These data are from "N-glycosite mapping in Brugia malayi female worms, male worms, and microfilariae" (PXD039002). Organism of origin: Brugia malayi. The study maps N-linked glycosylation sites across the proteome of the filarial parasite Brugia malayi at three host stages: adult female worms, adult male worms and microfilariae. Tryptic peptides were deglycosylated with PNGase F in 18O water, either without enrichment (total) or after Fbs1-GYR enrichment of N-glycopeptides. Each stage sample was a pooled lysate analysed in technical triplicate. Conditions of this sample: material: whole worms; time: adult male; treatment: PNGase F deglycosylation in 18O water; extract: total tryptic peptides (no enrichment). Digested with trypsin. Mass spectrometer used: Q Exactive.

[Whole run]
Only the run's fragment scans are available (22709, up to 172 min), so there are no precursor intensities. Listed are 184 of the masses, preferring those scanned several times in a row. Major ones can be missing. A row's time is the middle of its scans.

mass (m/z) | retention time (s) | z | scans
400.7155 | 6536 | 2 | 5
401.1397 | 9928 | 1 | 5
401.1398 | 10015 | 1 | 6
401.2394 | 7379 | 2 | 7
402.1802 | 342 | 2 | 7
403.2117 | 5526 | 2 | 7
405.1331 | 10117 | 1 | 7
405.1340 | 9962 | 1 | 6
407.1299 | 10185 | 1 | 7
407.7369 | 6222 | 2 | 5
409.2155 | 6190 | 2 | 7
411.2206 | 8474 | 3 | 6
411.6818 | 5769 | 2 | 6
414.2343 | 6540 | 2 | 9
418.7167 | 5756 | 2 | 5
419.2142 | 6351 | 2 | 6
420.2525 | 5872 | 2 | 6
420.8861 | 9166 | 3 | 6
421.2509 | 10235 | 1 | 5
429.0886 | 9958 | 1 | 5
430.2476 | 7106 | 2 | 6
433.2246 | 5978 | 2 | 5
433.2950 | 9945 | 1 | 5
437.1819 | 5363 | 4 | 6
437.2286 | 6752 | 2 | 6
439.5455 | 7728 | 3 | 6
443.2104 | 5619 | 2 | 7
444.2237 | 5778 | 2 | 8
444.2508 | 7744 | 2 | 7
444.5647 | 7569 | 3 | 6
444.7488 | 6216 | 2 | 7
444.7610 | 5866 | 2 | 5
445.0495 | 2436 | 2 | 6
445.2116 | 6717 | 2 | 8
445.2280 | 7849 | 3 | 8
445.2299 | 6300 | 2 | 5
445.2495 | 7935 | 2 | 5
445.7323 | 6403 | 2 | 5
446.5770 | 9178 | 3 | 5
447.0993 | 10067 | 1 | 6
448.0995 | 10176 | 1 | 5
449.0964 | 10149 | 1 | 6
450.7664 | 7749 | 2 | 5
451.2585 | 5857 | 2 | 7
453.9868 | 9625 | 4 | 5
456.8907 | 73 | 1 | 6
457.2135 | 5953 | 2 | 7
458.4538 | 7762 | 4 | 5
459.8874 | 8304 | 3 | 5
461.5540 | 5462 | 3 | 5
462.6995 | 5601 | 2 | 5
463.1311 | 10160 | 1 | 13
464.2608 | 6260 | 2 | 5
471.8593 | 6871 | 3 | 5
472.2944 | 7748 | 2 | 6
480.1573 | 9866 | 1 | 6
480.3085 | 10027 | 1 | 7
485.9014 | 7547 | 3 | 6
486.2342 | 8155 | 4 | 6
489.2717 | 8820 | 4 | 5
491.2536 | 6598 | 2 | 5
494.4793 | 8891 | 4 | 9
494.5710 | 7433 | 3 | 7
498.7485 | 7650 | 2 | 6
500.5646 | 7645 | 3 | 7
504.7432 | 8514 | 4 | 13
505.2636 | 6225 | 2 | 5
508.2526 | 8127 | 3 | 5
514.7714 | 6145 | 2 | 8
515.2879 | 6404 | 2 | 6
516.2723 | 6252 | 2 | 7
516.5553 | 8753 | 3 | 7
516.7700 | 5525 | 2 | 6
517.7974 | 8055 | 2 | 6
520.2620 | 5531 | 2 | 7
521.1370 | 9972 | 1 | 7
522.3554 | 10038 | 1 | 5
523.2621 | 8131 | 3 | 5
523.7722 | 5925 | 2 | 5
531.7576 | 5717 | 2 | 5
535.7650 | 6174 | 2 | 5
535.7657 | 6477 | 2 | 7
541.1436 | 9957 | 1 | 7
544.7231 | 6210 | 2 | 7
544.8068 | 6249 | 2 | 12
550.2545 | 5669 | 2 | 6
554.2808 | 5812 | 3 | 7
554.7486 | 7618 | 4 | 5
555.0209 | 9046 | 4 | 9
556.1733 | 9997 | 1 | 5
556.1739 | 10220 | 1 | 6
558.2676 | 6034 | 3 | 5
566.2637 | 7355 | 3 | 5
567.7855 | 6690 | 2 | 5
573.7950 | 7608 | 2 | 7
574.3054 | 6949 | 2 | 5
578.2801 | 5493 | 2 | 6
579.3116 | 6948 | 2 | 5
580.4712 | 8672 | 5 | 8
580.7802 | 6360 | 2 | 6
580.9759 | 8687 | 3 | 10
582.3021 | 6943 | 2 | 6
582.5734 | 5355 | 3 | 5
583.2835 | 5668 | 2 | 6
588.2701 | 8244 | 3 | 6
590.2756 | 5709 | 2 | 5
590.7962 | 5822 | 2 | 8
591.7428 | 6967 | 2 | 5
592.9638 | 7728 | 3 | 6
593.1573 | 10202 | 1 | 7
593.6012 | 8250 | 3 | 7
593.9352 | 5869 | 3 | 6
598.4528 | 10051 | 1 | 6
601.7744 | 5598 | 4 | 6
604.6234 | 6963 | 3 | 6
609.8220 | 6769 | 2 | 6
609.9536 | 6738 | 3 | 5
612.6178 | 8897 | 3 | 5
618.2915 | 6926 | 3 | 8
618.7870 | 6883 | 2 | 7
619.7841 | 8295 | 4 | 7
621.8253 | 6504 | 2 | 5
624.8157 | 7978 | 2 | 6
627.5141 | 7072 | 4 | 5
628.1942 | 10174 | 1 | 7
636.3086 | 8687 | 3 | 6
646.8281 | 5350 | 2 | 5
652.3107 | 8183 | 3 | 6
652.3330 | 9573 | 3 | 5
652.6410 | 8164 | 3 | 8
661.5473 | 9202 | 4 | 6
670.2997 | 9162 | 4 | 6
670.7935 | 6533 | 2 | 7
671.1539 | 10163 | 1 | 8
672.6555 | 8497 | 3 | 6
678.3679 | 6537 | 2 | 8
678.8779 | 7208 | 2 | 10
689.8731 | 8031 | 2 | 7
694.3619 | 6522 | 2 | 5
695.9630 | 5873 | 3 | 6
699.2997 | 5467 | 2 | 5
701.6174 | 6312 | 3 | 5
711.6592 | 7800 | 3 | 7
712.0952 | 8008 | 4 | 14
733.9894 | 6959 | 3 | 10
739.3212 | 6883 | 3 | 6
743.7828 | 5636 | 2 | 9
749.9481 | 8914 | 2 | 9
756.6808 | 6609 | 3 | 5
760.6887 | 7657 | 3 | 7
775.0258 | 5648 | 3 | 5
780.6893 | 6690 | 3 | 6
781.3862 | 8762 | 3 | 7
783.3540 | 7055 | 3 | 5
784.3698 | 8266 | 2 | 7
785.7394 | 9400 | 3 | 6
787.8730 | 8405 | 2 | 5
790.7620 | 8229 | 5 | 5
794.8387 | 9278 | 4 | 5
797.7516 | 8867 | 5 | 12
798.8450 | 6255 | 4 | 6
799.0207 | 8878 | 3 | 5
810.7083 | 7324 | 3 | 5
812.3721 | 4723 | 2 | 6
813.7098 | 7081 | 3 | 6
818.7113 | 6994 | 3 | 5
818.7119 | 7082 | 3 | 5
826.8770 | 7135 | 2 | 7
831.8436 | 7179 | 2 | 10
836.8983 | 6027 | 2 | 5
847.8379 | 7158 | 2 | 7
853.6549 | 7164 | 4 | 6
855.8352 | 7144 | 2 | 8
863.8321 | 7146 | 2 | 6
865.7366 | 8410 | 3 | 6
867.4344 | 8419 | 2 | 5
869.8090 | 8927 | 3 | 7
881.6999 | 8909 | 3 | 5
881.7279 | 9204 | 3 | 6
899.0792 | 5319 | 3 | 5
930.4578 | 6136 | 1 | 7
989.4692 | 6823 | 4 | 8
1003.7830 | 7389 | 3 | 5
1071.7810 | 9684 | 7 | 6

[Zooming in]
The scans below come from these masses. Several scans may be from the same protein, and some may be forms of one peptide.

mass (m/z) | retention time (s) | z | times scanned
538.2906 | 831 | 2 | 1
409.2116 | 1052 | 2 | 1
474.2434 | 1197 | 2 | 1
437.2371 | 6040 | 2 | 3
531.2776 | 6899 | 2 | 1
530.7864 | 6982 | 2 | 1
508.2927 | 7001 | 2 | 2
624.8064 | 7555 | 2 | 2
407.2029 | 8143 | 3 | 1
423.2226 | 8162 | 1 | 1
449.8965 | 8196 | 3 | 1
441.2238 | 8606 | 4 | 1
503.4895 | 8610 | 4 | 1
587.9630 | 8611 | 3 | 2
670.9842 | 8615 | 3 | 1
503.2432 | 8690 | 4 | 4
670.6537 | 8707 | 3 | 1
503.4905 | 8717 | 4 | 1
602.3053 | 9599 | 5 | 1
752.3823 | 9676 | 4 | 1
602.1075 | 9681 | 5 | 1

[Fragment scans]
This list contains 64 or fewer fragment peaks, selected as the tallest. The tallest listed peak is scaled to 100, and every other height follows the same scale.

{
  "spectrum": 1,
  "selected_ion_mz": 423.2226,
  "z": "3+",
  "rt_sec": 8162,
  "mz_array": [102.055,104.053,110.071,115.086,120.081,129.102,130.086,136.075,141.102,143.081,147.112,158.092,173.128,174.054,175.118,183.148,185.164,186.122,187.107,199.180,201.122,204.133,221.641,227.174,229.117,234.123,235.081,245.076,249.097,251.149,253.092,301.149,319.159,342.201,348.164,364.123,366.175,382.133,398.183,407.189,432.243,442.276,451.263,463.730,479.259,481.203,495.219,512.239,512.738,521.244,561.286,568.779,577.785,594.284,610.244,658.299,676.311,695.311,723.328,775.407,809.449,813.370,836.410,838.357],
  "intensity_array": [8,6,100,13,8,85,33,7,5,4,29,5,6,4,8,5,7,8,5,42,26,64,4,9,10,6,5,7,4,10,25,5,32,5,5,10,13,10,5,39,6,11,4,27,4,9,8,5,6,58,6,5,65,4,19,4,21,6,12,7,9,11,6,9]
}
Best match: IIDLHDEIN(+0.98)GK
Posterior probability: 99%
From: Major antigen, putative (Bma-lfi-1.1, A0A4E9FCT2)
Explained peaks: H immonium at 110.071; y1-H2O at 129.102; y10^2 at 577.785; y2 at 204.133; y9^2 at 521.244; a2 at 199.180; y7^2 at 407.189; y1-NH3 at 130.086; y3 at 319.159; y1 at 147.112; y8^2 at 463.730; int ID-CO at 201.122; int HD at 253.092; y6 at 676.311; int DLH at 366.175; y7 at 813.370; int HDE at 382.133; int LH at 251.149; int HDE-H2O at 364.123; int ID at 229.117; int DLHD at 481.203; b2 at 227.174; E immonium at 102.055; y2-H2O at 186.122; int LHDE at 495.219; int DE at 245.076; b7 at 836.410; y4 at 432.243; y5 at 561.286; y3-H2O at 301.149; y10-H2O^2 at 568.779; y2-NH3 at 187.107; b3 at 342.201; y7-H2O^2 at 398.183; y9-H2O^2 at 512.239; int IDLH at 479.259; y6-H2O at 658.299

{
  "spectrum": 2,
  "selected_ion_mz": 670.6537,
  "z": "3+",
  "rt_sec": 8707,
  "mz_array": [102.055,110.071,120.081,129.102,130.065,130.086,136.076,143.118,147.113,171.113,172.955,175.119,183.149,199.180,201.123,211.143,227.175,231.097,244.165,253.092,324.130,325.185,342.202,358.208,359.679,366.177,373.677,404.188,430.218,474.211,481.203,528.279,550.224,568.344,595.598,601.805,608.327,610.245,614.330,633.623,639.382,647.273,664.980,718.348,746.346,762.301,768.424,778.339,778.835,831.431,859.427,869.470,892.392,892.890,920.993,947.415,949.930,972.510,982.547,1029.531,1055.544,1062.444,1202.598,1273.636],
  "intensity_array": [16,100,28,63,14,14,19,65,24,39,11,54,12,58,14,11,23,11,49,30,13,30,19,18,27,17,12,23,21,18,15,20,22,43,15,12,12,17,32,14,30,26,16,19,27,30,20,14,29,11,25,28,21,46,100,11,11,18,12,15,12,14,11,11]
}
Relative to scan 1, this peptide measures about 742.29 Da heavier. The peaks in common include that scan's b2 and b3. Moved by the same mass, divided by the ion's charge: that scan's y7^2 to 778.339 (y13^2 here), y9^2 to 892.392 (y15^2 here).
Best match: IIDLHDEINGKDQDNDR
Posterior probability: 99%
From: Major antigen, putative (Bma-lfi-1.1, A0A4E9FCT2)
Explained peaks: H immonium at 110.071; a2 at 199.180; y1 at 175.119; y6 at 762.301; y5 at 647.273; y3 at 404.188; b2 at 227.175; y15^2 at 892.392; b3 at 342.202; y8^2 at 474.211; int DLH at 366.177; precursor-NH3^3 at 664.980; E immonium at 102.055; int DLHD at 481.203; y13^2 at 778.339; y8 at 947.415

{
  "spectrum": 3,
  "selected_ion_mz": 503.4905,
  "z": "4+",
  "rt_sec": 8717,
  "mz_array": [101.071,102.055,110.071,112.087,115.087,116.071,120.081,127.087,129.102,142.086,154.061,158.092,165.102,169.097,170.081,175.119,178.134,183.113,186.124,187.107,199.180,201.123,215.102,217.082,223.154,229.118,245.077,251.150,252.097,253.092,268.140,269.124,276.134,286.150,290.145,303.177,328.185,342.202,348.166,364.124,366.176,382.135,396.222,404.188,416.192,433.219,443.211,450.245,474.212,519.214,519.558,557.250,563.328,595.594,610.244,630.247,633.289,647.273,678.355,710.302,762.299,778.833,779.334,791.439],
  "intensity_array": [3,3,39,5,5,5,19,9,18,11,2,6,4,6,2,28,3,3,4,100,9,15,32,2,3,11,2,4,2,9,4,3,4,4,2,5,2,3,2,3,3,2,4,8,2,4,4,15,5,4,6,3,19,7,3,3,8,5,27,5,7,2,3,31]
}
Compared with scan 2, the neutral mass is about 0.99 Da heavier. Shared peaks include scan 2's b3, y1, y3, y5, y6 and y8^2. Shifted by that mass, divided by the ion's charge: scan 2's y13^2 to 778.833.
Best match: IIDLHDEIN(+0.98)GKDQDNDR
Posterior probability: 95%
From: Major antigen, putative (Bma-lfi-1.1, A0A4E9FCT2)
Explained peaks: H immonium at 110.071; y1 at 175.119; a2 at 199.180; y16^3 at 633.289; y3 at 404.188; y15^3 at 595.594; y6 at 762.299; y13^3 at 519.558; y1-NH3 at 158.092; y5 at 647.273; R-NH3 immonium at 112.087; y8^2 at 474.212; y12^2 at 710.302; y4 at 519.214; int DLH at 366.176; Q immonium at 101.071; y14^3 at 557.250; E immonium at 102.055; y5-NH3 at 630.247; b3 at 342.202; y13^2 isotope at 779.334; int HDE-H2O at 364.124; y13^2 at 778.833; y2 at 290.145; int HDE at 382.135

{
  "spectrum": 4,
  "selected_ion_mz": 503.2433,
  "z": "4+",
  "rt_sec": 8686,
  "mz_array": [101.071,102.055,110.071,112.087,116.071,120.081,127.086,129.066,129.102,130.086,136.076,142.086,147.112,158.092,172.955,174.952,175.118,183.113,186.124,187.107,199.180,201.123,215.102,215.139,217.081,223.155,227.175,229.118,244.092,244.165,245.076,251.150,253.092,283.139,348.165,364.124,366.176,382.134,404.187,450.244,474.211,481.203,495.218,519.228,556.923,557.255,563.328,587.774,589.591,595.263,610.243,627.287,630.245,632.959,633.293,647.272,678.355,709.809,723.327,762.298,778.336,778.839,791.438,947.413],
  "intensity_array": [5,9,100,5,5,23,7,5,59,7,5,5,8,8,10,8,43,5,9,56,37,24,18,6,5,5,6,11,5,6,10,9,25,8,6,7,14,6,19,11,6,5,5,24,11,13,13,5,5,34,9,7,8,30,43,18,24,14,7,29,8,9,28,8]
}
Same neutral mass as scan 2, in a different charge state and at about the same time. Recurring here: that scan's b2, y1, y3, y5, y6, y8, y8^2 and y13^2.
Best match: IIDLHDEINGKDQDNDR
Posterior probability: 99%
From: Major antigen, putative (Bma-lfi-1.1, A0A4E9FCT2)
Explained peaks: H immonium at 110.071; y1 at 175.118; y16^3 isotope at 633.293; a2 at 199.180; y15^3 at 595.263; y16^3 at 632.959; y6 at 762.298; int HD at 253.092; int ID-CO at 201.123; y13^3 at 519.228; y3 at 404.187; y5 at 647.272; y12^2 at 709.809; int DLH at 366.176; y14^3 isotope at 557.255; int ID at 229.118; y14^3 at 556.923; int DE at 245.076; E immonium at 102.055; int LH at 251.150; int GK at 186.124; y13^2 isotope at 778.839; y8 at 947.413; y13^2 at 778.336; y1-NH3 at 158.092; y5-NH3 at 630.245; int HDE-H2O at 364.124; b2 at 227.175; y8^2 at 474.211; int HDE at 382.134; int LH-CO at 223.155; Q immonium at 101.071; int DE-CO at 217.081; int DLHD at 481.203; R-NH3 immonium at 112.087; y10^2 at 587.774; int DQ at 244.092; int LHDE at 495.218
Further peaks fit a co-eluting peptide: DVLDIFQR, 2+, precursor 503.27. Ions: b2 at 215.102; y3 at 450.244; y4 at 563.328; y5 at 678.355; y6 at 791.438

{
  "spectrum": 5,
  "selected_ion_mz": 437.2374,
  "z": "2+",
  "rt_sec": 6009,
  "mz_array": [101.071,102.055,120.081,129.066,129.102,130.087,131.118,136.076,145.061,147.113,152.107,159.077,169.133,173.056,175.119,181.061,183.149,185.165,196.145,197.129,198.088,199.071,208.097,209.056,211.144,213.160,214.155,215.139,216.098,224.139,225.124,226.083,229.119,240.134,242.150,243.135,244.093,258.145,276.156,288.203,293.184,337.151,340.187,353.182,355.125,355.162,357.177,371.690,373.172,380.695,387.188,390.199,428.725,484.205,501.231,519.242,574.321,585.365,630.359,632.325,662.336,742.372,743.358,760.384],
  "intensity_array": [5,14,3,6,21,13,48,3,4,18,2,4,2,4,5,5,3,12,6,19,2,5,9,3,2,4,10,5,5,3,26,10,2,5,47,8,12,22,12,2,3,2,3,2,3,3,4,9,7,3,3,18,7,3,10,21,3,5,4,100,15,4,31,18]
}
Best match: LQIENEK
Posterior probability: 99%
From: Major antigen, putative (Bma-lfi-1.1, A0A4E9FCT2)
Explained peaks: y5 at 632.325; b2 at 242.150; y6-NH3 at 743.358; b2-NH3 at 225.124; y2-H2O at 258.145; y4 at 519.242; y1-H2O at 129.102; y3 at 390.199; y6 at 760.384; y1 at 147.113; E immonium at 102.055; y1-NH3 at 130.087; int EN at 244.093; y2 at 276.156; int EN-H2O at 226.083; y4-H2O at 501.231; a2 at 214.155; y6-H2O^2 at 371.690; int IE at 243.135; precursor-NH3^2 at 428.725; y3-NH3 at 373.172; int IE-CO at 215.139; int EN-CO at 216.098; Q immonium at 101.071; int IEN at 357.177; y6-H2O at 742.372; y6^2 at 380.695; b2-H2O at 224.139

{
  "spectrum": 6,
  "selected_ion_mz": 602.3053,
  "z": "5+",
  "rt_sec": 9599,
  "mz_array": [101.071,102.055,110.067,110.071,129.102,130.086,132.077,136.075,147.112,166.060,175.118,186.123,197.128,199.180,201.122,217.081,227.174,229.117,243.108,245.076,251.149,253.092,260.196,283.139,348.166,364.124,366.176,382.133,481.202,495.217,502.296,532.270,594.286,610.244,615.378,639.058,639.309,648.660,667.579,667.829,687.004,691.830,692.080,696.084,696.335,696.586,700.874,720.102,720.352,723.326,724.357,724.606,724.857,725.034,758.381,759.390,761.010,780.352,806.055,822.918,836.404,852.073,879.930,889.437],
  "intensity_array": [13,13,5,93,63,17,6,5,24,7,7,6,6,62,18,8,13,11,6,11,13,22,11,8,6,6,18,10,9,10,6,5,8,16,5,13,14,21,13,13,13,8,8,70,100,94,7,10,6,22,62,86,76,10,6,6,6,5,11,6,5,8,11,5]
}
Relative to scan 1, this peptide measures about 1739.84 Da heavier. Recurring here: that scan's b2, b7 and y1.
Best match: IIDLHDEIN(+0.98)GKDQDNDRLSAEINQLK
Posterior probability: 98%
From: Major antigen, putative (Bma-lfi-1.1, A0A4E9FCT2)
Explained peaks: H immonium at 110.071; y1-H2O at 129.102; a2 at 199.180; y1 at 147.112; y17^3 at 648.660; int DLH at 366.176; y1-NH3 at 130.086; Q immonium at 101.071; b2 at 227.174; E immonium at 102.055; y18^3 at 687.004; y2 at 260.196; y21^3 at 806.055; y15^2 at 879.930; int LHDE at 495.217; int HDE at 382.133; int DLHD at 481.202; y12^2 at 700.874; y4 at 502.296; int HDE-H2O at 364.124; y13^2 at 758.381; b7 at 836.404; y23^3 at 889.437; y5 at 615.378

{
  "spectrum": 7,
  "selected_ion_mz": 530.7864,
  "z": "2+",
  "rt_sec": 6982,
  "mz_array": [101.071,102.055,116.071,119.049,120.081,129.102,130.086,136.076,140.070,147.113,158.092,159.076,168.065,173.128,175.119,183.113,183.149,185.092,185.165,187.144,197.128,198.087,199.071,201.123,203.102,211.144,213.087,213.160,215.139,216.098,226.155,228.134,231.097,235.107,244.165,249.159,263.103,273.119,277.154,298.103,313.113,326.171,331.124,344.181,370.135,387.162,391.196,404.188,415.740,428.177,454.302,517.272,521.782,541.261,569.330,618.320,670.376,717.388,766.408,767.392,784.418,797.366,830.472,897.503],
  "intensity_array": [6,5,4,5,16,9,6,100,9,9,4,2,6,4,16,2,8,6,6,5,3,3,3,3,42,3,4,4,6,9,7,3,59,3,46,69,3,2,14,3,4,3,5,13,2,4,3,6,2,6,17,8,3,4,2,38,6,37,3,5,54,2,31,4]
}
Best match: TEIVTLNDR
Posterior probability: 99%
From: Major antigen, putative (Bma-lfi-1.1, A0A4E9FCT2)
Explained peaks: b2 at 231.097; a2 at 203.102; y5 at 618.320; y6 at 717.388; y7 at 830.472; y1 at 175.119; b3 at 344.181; y4 at 517.272; y3 at 404.188; E immonium at 102.055; b2-H2O at 213.087; y1-NH3 at 158.092; y3-NH3 at 387.162; b3-H2O at 326.171; precursor-H2O^2 at 521.782; y7^2 at 415.740; y2-NH3 at 273.119

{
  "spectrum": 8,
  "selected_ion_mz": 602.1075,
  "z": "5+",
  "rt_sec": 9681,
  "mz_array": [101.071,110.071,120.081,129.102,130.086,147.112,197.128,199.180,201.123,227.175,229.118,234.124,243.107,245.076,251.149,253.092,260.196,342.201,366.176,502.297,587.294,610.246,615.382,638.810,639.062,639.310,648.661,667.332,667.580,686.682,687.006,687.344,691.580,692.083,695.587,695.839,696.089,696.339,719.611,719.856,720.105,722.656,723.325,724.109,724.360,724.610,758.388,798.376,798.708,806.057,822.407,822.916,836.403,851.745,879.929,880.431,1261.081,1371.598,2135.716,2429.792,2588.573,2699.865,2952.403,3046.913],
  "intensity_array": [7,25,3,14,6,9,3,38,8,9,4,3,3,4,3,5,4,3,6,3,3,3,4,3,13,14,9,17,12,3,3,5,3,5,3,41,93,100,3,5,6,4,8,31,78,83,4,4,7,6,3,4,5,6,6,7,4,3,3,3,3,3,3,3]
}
Relative to scan 6, this peptide measures about 0.99 Da lighter. Shared peaks include that scan's b7, y1, y2, y4, y5, y13^2, y15^2 and y17^3. Shifted by that mass, divided by the ion's charge: that scan's y18^3 to 686.682.
Best match: IIDLHDEINGKDQDNDRLSAEINQLK
Posterior probability: 90%
From: Major antigen, putative (Bma-lfi-1.1, A0A4E9FCT2)
Explained peaks: a2 at 199.180; H immonium at 110.071; y1-H2O at 129.102; y17^3 at 648.661; b2 at 227.175; y1 at 147.112; y15^2 isotope at 880.431; Q immonium at 101.071; int DLH at 366.176; y1-NH3 at 130.086; y15^2 at 879.929; b7 at 836.403; y2 at 260.196; y13^2 at 758.388; y14^2 isotope at 822.916; y5 at 615.382; y4 at 502.297; y14^2 at 822.407; y18^3 at 686.682; b3 at 342.201

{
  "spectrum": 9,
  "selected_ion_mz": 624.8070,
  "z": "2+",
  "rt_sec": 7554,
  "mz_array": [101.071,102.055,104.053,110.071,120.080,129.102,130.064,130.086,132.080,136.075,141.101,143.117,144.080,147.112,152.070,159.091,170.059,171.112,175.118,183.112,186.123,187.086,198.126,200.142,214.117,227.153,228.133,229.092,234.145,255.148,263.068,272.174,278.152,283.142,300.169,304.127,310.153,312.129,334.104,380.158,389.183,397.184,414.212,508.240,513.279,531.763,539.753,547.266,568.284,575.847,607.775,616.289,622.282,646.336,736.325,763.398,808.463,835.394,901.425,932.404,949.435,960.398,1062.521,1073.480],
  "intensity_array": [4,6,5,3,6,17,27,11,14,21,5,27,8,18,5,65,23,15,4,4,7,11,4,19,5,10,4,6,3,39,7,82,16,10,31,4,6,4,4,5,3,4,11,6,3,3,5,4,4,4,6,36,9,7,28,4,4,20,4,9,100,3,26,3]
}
Best match: WLNVNNTEMK
Posterior probability: 99%
From: Major antigen, putative (Bma-lfi-1.1, A0A4E9FCT2)
Explained peaks: y8 at 949.435; a2 at 272.174; W immonium at 159.091; precursor-NH3^2 at 616.289; b2 at 300.169; y6 at 736.325; y9 at 1062.521; y7 at 835.394; y1 at 147.112; y1-H2O at 129.102; y2 at 278.152; b3 at 414.212; y1-NH3 at 130.086; y8-NH3 at 932.404; y5 at 622.282; int NV-CO at 186.123; y4 at 508.240; int NN at 229.092; E immonium at 102.055; M immonium at 104.053; int NV at 214.117; b3-NH3 at 397.184; int LN at 228.133; y9^2 at 531.763; y3-H2O at 389.183; b4 at 513.279

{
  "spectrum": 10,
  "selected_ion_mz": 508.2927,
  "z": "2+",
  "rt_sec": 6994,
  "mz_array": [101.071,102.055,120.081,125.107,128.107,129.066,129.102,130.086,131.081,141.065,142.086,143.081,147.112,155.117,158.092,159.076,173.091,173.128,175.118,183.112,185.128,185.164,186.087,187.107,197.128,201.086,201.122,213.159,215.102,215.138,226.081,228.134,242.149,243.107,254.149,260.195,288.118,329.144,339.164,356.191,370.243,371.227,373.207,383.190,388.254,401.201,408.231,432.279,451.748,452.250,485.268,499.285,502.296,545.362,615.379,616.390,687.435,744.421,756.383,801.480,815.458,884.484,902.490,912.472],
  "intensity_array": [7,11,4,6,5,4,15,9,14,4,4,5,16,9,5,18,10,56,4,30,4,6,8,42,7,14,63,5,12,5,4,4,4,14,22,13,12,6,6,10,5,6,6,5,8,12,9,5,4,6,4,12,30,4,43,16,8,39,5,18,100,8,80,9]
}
Against scan 8, the neutral mass is about 1990.93 Da lighter. Shared peaks include scan 8's y1, y2, y4 and y5.
Best match: LSAEINQLK
Posterior probability: 99%
From: Major antigen, putative (Bma-lfi-1.1, A0A4E9FCT2)
Explained peaks: y7 at 815.458; y8 at 902.490; b2 at 201.122; a2 at 173.128; y5 at 615.379; y6 at 744.421; b2-H2O at 183.112; y4 at 502.296; b3-H2O at 254.149; int SA at 159.076; y1 at 147.112; y1-H2O at 129.102; int SA-CO at 131.081; int NQ at 243.107; int AE at 201.086; y2 at 260.195; precursor-H2O^2 at 499.285; b4 at 401.201; int SAE at 288.118; E immonium at 102.055; int INQ at 356.191; int AE-CO at 173.091; y7^2 at 408.231; y1-NH3 at 130.086; y3 at 388.254; y8-H2O at 884.484; Q immonium at 101.071; a4 at 373.207; y3-NH3 at 371.227; b7 at 756.383; y3-H2O at 370.243; b4-H2O at 383.190; int IN at 228.134; y8^2 at 451.748; int QL at 242.149; int SA-H2O at 141.065; y4-NH3 at 485.268

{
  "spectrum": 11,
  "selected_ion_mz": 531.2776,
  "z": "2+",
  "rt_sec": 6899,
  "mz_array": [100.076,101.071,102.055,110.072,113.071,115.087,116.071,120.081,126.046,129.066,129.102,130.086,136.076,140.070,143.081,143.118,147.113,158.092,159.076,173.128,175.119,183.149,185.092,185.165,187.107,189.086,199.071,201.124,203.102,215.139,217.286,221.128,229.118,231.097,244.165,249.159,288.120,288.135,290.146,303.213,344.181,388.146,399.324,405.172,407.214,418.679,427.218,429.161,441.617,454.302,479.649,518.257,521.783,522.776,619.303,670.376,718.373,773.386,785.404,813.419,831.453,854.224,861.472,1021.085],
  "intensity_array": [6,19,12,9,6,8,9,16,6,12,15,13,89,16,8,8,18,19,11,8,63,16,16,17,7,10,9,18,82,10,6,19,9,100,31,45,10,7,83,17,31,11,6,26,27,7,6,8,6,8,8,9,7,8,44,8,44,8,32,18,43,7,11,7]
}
Compared with scan 7, the neutral mass is about 0.98 Da heavier. Shared peaks include scan 7's b2, b3 and y1. Moved by the same mass: that scan's y3 to 405.172, y4 to 518.257, y5 to 619.303, y6 to 718.373, y7 to 831.453.
Best match: TEIVTLN(+0.98)DR
Posterior probability: 99%
From: Major antigen, putative (Bma-lfi-1.1, A0A4E9FCT2)
Explained peaks: b2 at 231.097; y2 at 290.146; a2 at 203.102; y1 at 175.119; y6 at 718.373; y5 at 619.303; y7 at 831.453; b3 at 344.181; y3 at 405.172; y1-NH3 at 158.092; int VT at 201.124; E immonium at 102.055; y3-NH3 at 388.146; int TL at 215.139; y4 at 518.257; int LN(+0.98) at 229.118; int VT-CO at 173.128

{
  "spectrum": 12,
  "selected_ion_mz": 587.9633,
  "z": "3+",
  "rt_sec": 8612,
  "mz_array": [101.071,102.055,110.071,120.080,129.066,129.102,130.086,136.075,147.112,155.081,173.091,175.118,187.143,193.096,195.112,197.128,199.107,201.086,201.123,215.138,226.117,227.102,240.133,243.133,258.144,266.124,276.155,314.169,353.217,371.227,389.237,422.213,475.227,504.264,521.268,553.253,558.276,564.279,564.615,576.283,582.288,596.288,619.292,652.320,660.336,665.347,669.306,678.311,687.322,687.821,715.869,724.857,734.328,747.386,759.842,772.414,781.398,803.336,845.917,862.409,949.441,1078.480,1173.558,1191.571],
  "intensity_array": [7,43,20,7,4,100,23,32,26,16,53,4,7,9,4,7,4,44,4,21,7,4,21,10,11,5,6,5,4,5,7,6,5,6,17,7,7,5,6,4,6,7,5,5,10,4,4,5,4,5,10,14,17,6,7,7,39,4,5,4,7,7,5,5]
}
Best match: AELEKLESDKDDLEK
Posterior probability: 99%
From: Major antigen, putative (Bma-lfi-1.1, A0A4E9FCT2)
Explained peaks: y1-H2O at 129.102; a2 at 173.091; b2 at 201.086; E immonium at 102.055; y13^2 at 781.398; y1 at 147.112; y1-NH3 at 130.086; int EL-CO at 215.138; y13^3 at 521.268; y12^2 at 724.857; y2-H2O at 258.144; int EL at 243.133; y11^2 at 660.336; y9 at 1078.480; y3 at 389.237; y10^2 at 596.288; y8 at 949.441; y2 at 276.155; y4 at 504.264; precursor-NH3^3 at 582.288; y6 at 747.386; y14^3 isotope at 564.615; y10 at 1191.571; y5 at 619.292; y8^2 at 475.227; b12^2 isotope at 687.821; b12-H2O^2 at 678.311; b3 at 314.169; y3-H2O at 371.227; y14^2 at 845.917; y14^3 at 564.279; y10-H2O at 1173.558; b12^2 at 687.322; y7 at 862.409

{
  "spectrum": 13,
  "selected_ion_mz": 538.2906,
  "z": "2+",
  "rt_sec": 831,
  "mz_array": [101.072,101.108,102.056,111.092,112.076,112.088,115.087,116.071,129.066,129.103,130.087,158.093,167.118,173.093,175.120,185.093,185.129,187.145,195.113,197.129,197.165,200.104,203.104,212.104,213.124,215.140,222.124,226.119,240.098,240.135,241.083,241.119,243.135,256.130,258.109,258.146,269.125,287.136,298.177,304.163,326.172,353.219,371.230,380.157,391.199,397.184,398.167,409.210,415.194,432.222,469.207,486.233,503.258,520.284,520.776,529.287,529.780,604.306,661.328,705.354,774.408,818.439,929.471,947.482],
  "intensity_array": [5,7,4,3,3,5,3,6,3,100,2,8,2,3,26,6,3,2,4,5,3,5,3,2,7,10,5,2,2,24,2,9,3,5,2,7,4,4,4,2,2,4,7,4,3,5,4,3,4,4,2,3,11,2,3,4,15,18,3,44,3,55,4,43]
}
Best match: KEITTAQER
Posterior probability: 99%
From: Major antigen, putative (Bma-lfi-1.1, A0A4E9FCT2)
Explained peaks: y7 at 818.439; y6 at 705.354; y8 at 947.482; y1 at 175.120; b2-H2O at 240.135; y5 at 604.306; precursor-NH3^2 at 529.780; y4 at 503.258; int IT at 215.140; b2-NH3 at 241.119; y1-NH3 at 158.093; a1 at 101.108; b2 at 258.146; b3 at 371.230; int TT-H2O at 185.093; Q immonium at 101.072; int IT-H2O at 197.129; int AQ at 200.104; R-NH3 immonium at 112.088; b3-H2O at 353.219; y2-NH3 at 287.136; y8-H2O at 929.471; y3-NH3 at 415.194; precursor-H2O^2 at 529.287; y3 at 432.222; E immonium at 102.056; int TT at 203.104; y4-NH3 at 486.233; int EI at 243.135; int TA at 173.093; int QE at 258.109; y2 at 304.163; int QE-H2O at 240.098; int IT-CO at 187.145

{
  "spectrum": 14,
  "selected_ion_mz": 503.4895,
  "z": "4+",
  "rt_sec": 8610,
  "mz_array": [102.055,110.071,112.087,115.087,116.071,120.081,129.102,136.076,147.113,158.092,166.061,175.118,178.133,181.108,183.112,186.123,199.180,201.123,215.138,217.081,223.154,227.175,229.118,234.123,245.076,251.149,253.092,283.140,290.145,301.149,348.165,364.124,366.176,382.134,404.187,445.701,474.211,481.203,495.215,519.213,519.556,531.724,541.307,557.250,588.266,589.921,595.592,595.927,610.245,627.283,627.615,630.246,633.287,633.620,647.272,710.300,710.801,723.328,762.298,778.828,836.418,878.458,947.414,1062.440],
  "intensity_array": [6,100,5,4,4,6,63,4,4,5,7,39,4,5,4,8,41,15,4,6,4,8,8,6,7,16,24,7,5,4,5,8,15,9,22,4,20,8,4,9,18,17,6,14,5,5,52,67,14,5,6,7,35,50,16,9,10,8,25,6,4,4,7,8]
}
The same precursor as scan 3, but 2 min earlier. Recurring here: scan 3's y6, y8^2, y12^2, y13^2, y13^3, y14^3, y15^3 and y16^3.
Best match: IIDLHDEIN(+0.98)GKDQDNDR
Posterior probability: 99%
From: Major antigen, putative (Bma-lfi-1.1, A0A4E9FCT2)
Explained peaks: H immonium at 110.071; y15^3 isotope at 595.927; y15^3 at 595.592; y16^3 isotope at 633.620; a2 at 199.180; y1 at 175.118; y16^3 at 633.287; y6 at 762.298; int HD at 253.092; y3 at 404.187; y8^2 at 474.211; y13^3 at 519.556; y9^2 at 531.724; int LH at 251.149; y5 at 647.272; int ID-CO at 201.123; int DLH at 366.176; y14^3 at 557.250; y12^2 isotope at 710.801; int HDE at 382.134; y4 at 519.213; y12^2 at 710.300; int DLHD at 481.203; int GK at 186.123; y9 at 1062.440; int ID at 229.118; int HDE-H2O at 364.124; b2 at 227.175; y5-NH3 at 630.246; int DE at 245.076; y8 at 947.414; E immonium at 102.055; y13^2 at 778.828; int DE-CO at 217.081; y1-NH3 at 158.092; y2 at 290.145; R-NH3 immonium at 112.087; y10^2 at 588.266; int LH-CO at 223.154; int LHDE at 495.215; int N(+0.98)GK at 301.149; y7^2 at 445.701; b7 at 836.418

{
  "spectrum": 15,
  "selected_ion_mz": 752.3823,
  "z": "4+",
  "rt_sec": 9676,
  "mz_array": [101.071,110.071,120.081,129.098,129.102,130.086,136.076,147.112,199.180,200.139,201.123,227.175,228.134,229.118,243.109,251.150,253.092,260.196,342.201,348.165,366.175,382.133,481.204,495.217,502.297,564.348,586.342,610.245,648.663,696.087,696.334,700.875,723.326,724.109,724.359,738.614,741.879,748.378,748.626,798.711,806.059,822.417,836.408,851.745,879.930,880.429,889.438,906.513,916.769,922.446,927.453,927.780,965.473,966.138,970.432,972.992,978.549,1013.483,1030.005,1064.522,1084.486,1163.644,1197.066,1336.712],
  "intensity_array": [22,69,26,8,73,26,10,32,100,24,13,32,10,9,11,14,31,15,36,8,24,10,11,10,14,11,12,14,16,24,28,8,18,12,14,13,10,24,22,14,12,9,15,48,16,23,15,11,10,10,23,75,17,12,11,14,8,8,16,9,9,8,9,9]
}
Same neutral mass as scan 8, at another charge and at about the same time. Shared peaks include scan 8's b3, b7, y1, y2, y4, y14^2, y15^2 and y17^3.
Best match: IIDLHDEINGKDQDNDRLSAEINQLK
Posterior probability: 90%
From: Major antigen, putative (Bma-lfi-1.1, A0A4E9FCT2)
Explained peaks: a2 at 199.180; y1-H2O at 129.102; H immonium at 110.071; b3 at 342.201; y1 at 147.112; b2 at 227.175; y1-NH3 at 130.086; int DLH at 366.175; y15^2 isotope at 880.429; y24^3 at 927.453; Q immonium at 101.071; y17^3 at 648.663; y15^2 at 879.930; y2 at 260.196; b7 at 836.408; y4 at 502.297; y25^4 isotope at 724.359; y25^4 at 724.109; y10^2 at 586.342; int DLHD at 481.204; int LHDE at 495.217; int HDE at 382.133; y14^2 at 822.417; y12^2 at 700.875

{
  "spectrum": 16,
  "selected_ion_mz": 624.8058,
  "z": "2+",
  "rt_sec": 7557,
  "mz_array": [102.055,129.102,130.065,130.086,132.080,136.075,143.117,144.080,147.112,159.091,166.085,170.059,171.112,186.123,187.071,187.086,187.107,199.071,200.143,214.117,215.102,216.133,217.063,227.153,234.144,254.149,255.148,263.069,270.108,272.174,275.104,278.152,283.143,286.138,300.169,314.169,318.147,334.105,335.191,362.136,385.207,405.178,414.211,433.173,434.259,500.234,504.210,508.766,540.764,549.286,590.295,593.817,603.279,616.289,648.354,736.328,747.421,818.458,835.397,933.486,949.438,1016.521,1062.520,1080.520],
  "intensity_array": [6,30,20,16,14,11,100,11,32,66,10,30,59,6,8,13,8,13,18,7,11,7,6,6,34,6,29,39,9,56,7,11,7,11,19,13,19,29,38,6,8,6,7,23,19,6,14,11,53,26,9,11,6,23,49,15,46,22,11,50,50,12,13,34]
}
The same precursor as scan 9 and at about the same time. Shared peaks include scan 9's b2, b3, y1, y2, y6, y7, y8 and y9.
Best match: WLNVNNTEMK
Posterior probability: 99%
From: Major antigen, putative (Bma-lfi-1.1, A0A4E9FCT2)
Explained peaks: W immonium at 159.091; a2 at 272.174; y8 at 949.438; y1 at 147.112; y1-H2O at 129.102; precursor-NH3^2 at 616.289; b2 at 300.169; y1-NH3 at 130.086; y6 at 736.328; y9 at 1062.520; y7 at 835.397; y2 at 278.152; b3 at 414.211; int TEM at 362.136; E immonium at 102.055

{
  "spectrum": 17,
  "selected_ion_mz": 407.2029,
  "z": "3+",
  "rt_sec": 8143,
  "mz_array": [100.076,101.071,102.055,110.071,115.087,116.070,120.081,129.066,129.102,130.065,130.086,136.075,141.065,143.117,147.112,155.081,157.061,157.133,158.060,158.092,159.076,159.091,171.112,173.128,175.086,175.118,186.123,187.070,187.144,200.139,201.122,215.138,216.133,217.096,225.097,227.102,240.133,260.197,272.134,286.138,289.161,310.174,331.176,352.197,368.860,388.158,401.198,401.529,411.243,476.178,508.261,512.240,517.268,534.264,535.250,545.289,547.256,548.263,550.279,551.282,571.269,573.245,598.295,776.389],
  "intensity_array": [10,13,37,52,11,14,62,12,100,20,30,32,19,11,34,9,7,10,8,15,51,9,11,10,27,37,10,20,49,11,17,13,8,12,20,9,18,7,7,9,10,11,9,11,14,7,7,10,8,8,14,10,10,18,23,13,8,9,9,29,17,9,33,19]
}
Best match: DAEKEISHYK
Posterior probability: 90%
From: Major antigen, putative (Bma-lfi-1.1, A0A4E9FCT2)
Explained peaks: y1-H2O at 129.102; H immonium at 110.071; a2 at 159.076; E immonium at 102.055; y1 at 147.112; Y immonium at 136.075; y1-NH3 at 130.086; b2 at 187.070; y6 at 776.389; y4 at 534.264; y8-H2O^2 at 508.261; y9^3 at 368.860; y2 at 310.174; y8^2 at 517.268; precursor-NH3^3 at 401.529; b5 at 573.245; int SHY at 388.158; precursor-H2O^3 at 401.198

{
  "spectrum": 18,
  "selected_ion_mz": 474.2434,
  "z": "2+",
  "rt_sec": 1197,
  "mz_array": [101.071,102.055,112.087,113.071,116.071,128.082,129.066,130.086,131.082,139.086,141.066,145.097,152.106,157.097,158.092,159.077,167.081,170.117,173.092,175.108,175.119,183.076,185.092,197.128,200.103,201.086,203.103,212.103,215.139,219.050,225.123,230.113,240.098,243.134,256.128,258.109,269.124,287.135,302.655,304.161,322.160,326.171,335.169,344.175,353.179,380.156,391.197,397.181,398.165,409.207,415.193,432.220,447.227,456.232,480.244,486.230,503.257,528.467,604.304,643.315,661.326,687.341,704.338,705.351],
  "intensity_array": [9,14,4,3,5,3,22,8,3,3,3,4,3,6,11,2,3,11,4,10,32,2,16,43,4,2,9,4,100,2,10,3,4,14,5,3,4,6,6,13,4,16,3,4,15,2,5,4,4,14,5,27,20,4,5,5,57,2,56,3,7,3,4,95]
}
Against scan 13, the neutral mass is about 128.09 Da lighter. Recurring here: that scan's y1, y2, y3, y4, y5 and y6. Shifted by that mass: scan 13's b3 to 243.134 (b2 here).
Best match: EITTAQER
Posterior probability: 99%
From: Major antigen, putative (Bma-lfi-1.1, A0A4E9FCT2)
Explained peaks: a2 at 215.139; y6 at 705.351; y4 at 503.257; y5 at 604.304; y1 at 175.119; y3 at 432.220; int TT-H2O at 185.092; b3-H2O at 326.171; y6^2 at 353.179; b2 at 243.134; a1 at 102.055; y2 at 304.161; y1-NH3 at 158.092; b2-H2O at 225.123; int TT-CO at 175.108; int TT at 203.103; Q immonium at 101.071; y2-NH3 at 287.135; y5^2 at 302.655; y4-NH3 at 486.230; y3-NH3 at 415.193; R-NH3 immonium at 112.087; int AQ at 200.103; int QE-H2O at 240.098; int TA-CO at 145.097; int TA at 173.092; y6-H2O at 687.341; int QE-CO at 230.113; int QE at 258.109

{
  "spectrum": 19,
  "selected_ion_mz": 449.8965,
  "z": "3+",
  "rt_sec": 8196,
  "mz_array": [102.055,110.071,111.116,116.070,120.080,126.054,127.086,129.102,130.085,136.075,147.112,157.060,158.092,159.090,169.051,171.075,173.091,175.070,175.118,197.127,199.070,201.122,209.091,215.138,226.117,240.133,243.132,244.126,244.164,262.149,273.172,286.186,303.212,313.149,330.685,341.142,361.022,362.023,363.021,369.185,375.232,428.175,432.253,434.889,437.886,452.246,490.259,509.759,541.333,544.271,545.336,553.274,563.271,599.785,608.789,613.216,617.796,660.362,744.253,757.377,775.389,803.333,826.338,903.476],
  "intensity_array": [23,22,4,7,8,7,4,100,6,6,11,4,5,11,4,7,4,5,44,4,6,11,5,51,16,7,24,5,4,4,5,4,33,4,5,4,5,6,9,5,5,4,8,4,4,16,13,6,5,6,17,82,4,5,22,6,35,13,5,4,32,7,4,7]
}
Best match: LESDKDDLEKR
Posterior probability: 99%
From: Major antigen, putative (Bma-lfi-1.1, A0A4E9FCT2)
Explained peaks: y9^2 at 553.274; a2 at 215.138; y1 at 175.118; y10^2 at 617.796; y2 at 303.212; y6 at 775.389; b2 at 243.132; E immonium at 102.055; y10-H2O^2 at 608.789; y4 at 545.336; y7^2 at 452.246; y5 at 660.362; y3 at 432.253; b7 at 803.333; y7 at 903.476; y8^2 at 509.759; y9-H2O^2 at 544.271; int DK at 244.126; y5^2 at 330.685; y4^2 at 273.172; y9^3 at 369.185; y1-NH3 at 158.092; y2-NH3 at 286.186; y6-H2O at 757.377

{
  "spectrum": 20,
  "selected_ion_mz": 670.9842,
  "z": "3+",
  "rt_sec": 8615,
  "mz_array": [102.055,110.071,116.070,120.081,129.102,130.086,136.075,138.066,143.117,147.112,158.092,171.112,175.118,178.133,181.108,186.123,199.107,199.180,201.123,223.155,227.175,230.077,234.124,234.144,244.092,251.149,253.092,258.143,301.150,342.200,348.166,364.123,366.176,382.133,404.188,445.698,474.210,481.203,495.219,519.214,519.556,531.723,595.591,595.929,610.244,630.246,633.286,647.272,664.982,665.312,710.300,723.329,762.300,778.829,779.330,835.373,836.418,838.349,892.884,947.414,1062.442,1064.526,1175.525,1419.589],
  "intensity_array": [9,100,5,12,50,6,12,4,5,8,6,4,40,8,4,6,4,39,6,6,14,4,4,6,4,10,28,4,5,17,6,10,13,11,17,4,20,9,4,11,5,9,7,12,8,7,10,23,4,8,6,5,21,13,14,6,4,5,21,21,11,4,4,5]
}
The same neutral mass as scan 14, in a different charge state and at about the same time. Shared peaks include scan 14's y8, y8^2, y9, y9^2, y12^2, y13^2, y15^3 and y16^3.
Best match: IIDLHDEIN(+0.98)GKDQDNDR
Posterior probability: 99%
From: Major antigen, putative (Bma-lfi-1.1, A0A4E9FCT2)
Explained peaks: H immonium at 110.071; y1 at 175.118; a2 at 199.180; int HD at 253.092; y5 at 647.272; y8 at 947.414; y15^2 at 892.884; y6 at 762.300; y8^2 at 474.210; b3 at 342.200; y3 at 404.188; b2 at 227.175; y13^2 isotope at 779.330; int DLH at 366.176; y13^2 at 778.829; y15^3 isotope at 595.929; y9 at 1062.442; y4 at 519.214; int HDE at 382.133; int LH at 251.149; int HDE-H2O at 364.123; y16^3 at 633.286; y9^2 at 531.723; E immonium at 102.055; int DLHD at 481.203; precursor-NH3^3 at 665.312; y15^3 at 595.591; y5-NH3 at 630.246; y1-NH3 at 158.092; int GK at 186.123; int LH-CO at 223.155; y12^2 at 710.300; y14^2 at 835.373; y12 at 1419.589; int N(+0.98)GK at 301.150; b9 at 1064.526; int LHDE at 495.219; b7 at 836.418; int DQ at 244.092; precursor-H2O^3 at 664.982; int DN at 230.077; y7^2 at 445.698; y10 at 1175.525

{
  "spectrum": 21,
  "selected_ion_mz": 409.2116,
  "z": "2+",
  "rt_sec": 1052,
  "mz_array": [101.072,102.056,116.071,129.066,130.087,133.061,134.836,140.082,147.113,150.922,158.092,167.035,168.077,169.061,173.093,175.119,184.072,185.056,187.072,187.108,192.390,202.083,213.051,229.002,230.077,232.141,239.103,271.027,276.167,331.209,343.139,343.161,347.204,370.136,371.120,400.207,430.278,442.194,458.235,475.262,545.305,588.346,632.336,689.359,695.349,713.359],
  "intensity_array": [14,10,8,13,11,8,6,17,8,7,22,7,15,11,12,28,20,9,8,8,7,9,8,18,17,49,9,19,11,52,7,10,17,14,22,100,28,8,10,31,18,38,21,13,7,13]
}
Best match: NDLQATR
Posterior probability: 99%
From: Major antigen, putative (Bma-lfi-1.1, A0A4E9FCT2)
Explained peaks: precursor-H2O^2 at 400.207; y5 at 588.346; y4 at 475.262; y1 at 175.119; y1-NH3 at 158.092; b2 at 230.077; y3 at 347.204; Q immonium at 101.072; y2 at 276.167; b3 at 343.161; y4-NH3 at 458.235; a2 at 202.083; b2-NH3 at 213.051

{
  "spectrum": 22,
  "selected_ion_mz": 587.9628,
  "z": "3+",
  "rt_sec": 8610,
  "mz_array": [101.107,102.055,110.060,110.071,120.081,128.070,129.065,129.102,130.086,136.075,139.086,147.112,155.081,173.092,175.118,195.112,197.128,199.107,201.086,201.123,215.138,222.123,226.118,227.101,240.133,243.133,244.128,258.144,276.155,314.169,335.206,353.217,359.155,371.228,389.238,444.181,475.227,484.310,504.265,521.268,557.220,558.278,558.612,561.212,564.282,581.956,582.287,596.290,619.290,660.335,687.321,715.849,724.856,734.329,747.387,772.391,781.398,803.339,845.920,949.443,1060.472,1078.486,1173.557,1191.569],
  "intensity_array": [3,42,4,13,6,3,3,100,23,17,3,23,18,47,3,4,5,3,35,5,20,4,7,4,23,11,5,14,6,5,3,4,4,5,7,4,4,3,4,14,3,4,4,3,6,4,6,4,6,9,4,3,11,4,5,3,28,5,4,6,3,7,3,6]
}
Same precursor as scan 12 and at about the same time. The peaks in common include that scan's y10, y10^2, y11^2, y12^2, y13^2, y13^3, y14^2 and y14^3.
Best match: AELEKLESDKDDLEK
Posterior probability: 99%
From: Major antigen, putative (Bma-lfi-1.1, A0A4E9FCT2)
Explained peaks: y1-H2O at 129.102; a2 at 173.092; E immonium at 102.055; b2 at 201.086; y13^2 at 781.398; y1 at 147.112; y1-NH3 at 130.086; int EL-CO at 215.138; y2-H2O at 258.144; y13^3 at 521.268; int EL at 243.133; y12^2 at 724.856; y11^2 at 660.335; y9 at 1078.486; y3 at 389.238; y14^3 at 564.282; precursor-NH3^3 at 582.287; y8 at 949.443; y5 at 619.290; y10 at 1191.569; y2 at 276.155; y6 at 747.387; y3-H2O at 371.228; int DK at 244.128; b3 at 314.169; y10^2 at 596.290; y4 at 504.265; y14^2 at 845.920; precursor-H2O^3 at 581.956; int DKD at 359.155; y8^2 at 475.227; b12^2 at 687.321; y13-H2O^2 at 772.391; int LEKL at 484.310; y12-H2O^2 at 715.849; K immonium at 101.107; y9-H2O at 1060.472; y10-H2O at 1173.557

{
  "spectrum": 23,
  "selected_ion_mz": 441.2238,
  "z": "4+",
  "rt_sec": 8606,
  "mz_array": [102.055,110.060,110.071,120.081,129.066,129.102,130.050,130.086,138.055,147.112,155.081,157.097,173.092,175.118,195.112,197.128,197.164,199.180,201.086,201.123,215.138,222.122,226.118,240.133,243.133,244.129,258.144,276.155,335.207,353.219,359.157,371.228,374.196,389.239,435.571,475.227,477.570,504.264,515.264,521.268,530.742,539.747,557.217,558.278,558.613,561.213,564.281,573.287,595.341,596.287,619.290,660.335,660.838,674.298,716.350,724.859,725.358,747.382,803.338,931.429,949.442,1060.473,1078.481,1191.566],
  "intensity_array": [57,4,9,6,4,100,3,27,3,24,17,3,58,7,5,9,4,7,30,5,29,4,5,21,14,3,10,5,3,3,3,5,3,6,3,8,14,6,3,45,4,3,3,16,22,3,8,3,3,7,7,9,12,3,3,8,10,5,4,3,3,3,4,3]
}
Same neutral mass as scan 22, in a different charge state and at about the same time. The peaks in common include that scan's y8^2, y9, y10, y10^2, y11^2, y12^2, y13^3 and y14^3.
Best match: AELEKLESDKDDLEK
Posterior probability: 99%
From: Major antigen, putative (Bma-lfi-1.1, A0A4E9FCT2)
Explained peaks: y1-H2O at 129.102; a2 at 173.092; E immonium at 102.055; y13^3 at 521.268; b2 at 201.086; int EL-CO at 215.138; y1-NH3 at 130.086; y1 at 147.112; int EL at 243.133; y11^2 isotope at 660.838; y12^2 isotope at 725.358; y2-H2O at 258.144; y11^2 at 660.335; y12^2 at 724.859; y8^2 at 475.227; y14^3 at 564.281; y5 at 619.290; y10^2 at 596.287; y4 at 504.264; y3 at 389.239; y6 at 747.382; y2 at 276.155; y3-H2O at 371.228; y9-H2O^2 at 530.742; y9 at 1078.481; y9^2 at 539.747; y8 at 949.442; int DK at 244.129; y9-H2O at 1060.473; y10 at 1191.566; y6^2 at 374.196; y12-NH3^2 at 716.350; y8-H2O at 931.429; int DKD at 359.157

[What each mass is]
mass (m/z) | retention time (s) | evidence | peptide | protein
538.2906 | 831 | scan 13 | KEITTAQER | Bma-lfi-1.1
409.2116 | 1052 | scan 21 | NDLQATR | Bma-lfi-1.1
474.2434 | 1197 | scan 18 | EITTAQER | Bma-lfi-1.1
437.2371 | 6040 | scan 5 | LQIENEK | Bma-lfi-1.1
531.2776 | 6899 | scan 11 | TEIVTLN(+0.98)DR | Bma-lfi-1.1
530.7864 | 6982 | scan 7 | TEIVTLNDR | Bma-lfi-1.1
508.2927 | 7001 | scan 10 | LSAEINQLK | Bma-lfi-1.1
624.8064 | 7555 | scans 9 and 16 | WLNVNNTEMK | Bma-lfi-1.1
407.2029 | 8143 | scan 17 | DAEKEISHYK | Bma-lfi-1.1
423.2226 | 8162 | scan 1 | IIDLHDEIN(+0.98)GK | Bma-lfi-1.1
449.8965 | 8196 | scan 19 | LESDKDDLEKR | Bma-lfi-1.1
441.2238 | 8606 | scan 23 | AELEKLESDKDDLEK | Bma-lfi-1.1
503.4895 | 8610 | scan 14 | IIDLHDEIN(+0.98)GKDQDNDR | Bma-lfi-1.1
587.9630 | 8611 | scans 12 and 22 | AELEKLESDKDDLEK | Bma-lfi-1.1
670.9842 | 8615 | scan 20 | IIDLHDEIN(+0.98)GKDQDNDR | Bma-lfi-1.1
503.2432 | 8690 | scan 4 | IIDLHDEINGKDQDNDR | Bma-lfi-1.1
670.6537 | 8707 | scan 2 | IIDLHDEINGKDQDNDR | Bma-lfi-1.1
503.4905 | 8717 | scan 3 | IIDLHDEIN(+0.98)GKDQDNDR | Bma-lfi-1.1
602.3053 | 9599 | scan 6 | IIDLHDEIN(+0.98)GKDQDNDRLSAEINQLK | Bma-lfi-1.1
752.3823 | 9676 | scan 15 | IIDLHDEINGKDQDNDRLSAEINQLK | Bma-lfi-1.1
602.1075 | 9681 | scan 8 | IIDLHDEINGKDQDNDRLSAEINQLK | Bma-lfi-1.1

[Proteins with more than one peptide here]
- Scans 1, 2, 3, 4, 5, 6, 7, 8, 9, 10, 11, 12, 13, 14, 15, 16, 17, 18, 19, 20, 21, 22 and 23: 13 peptides of Major antigen, putative (Bma-lfi-1.1, A0A4E9FCT2). These scans cover residues 820-828, 880-921, 924-930, 933-941, 1019-1035 and 1040-1049 of its 2029 residues.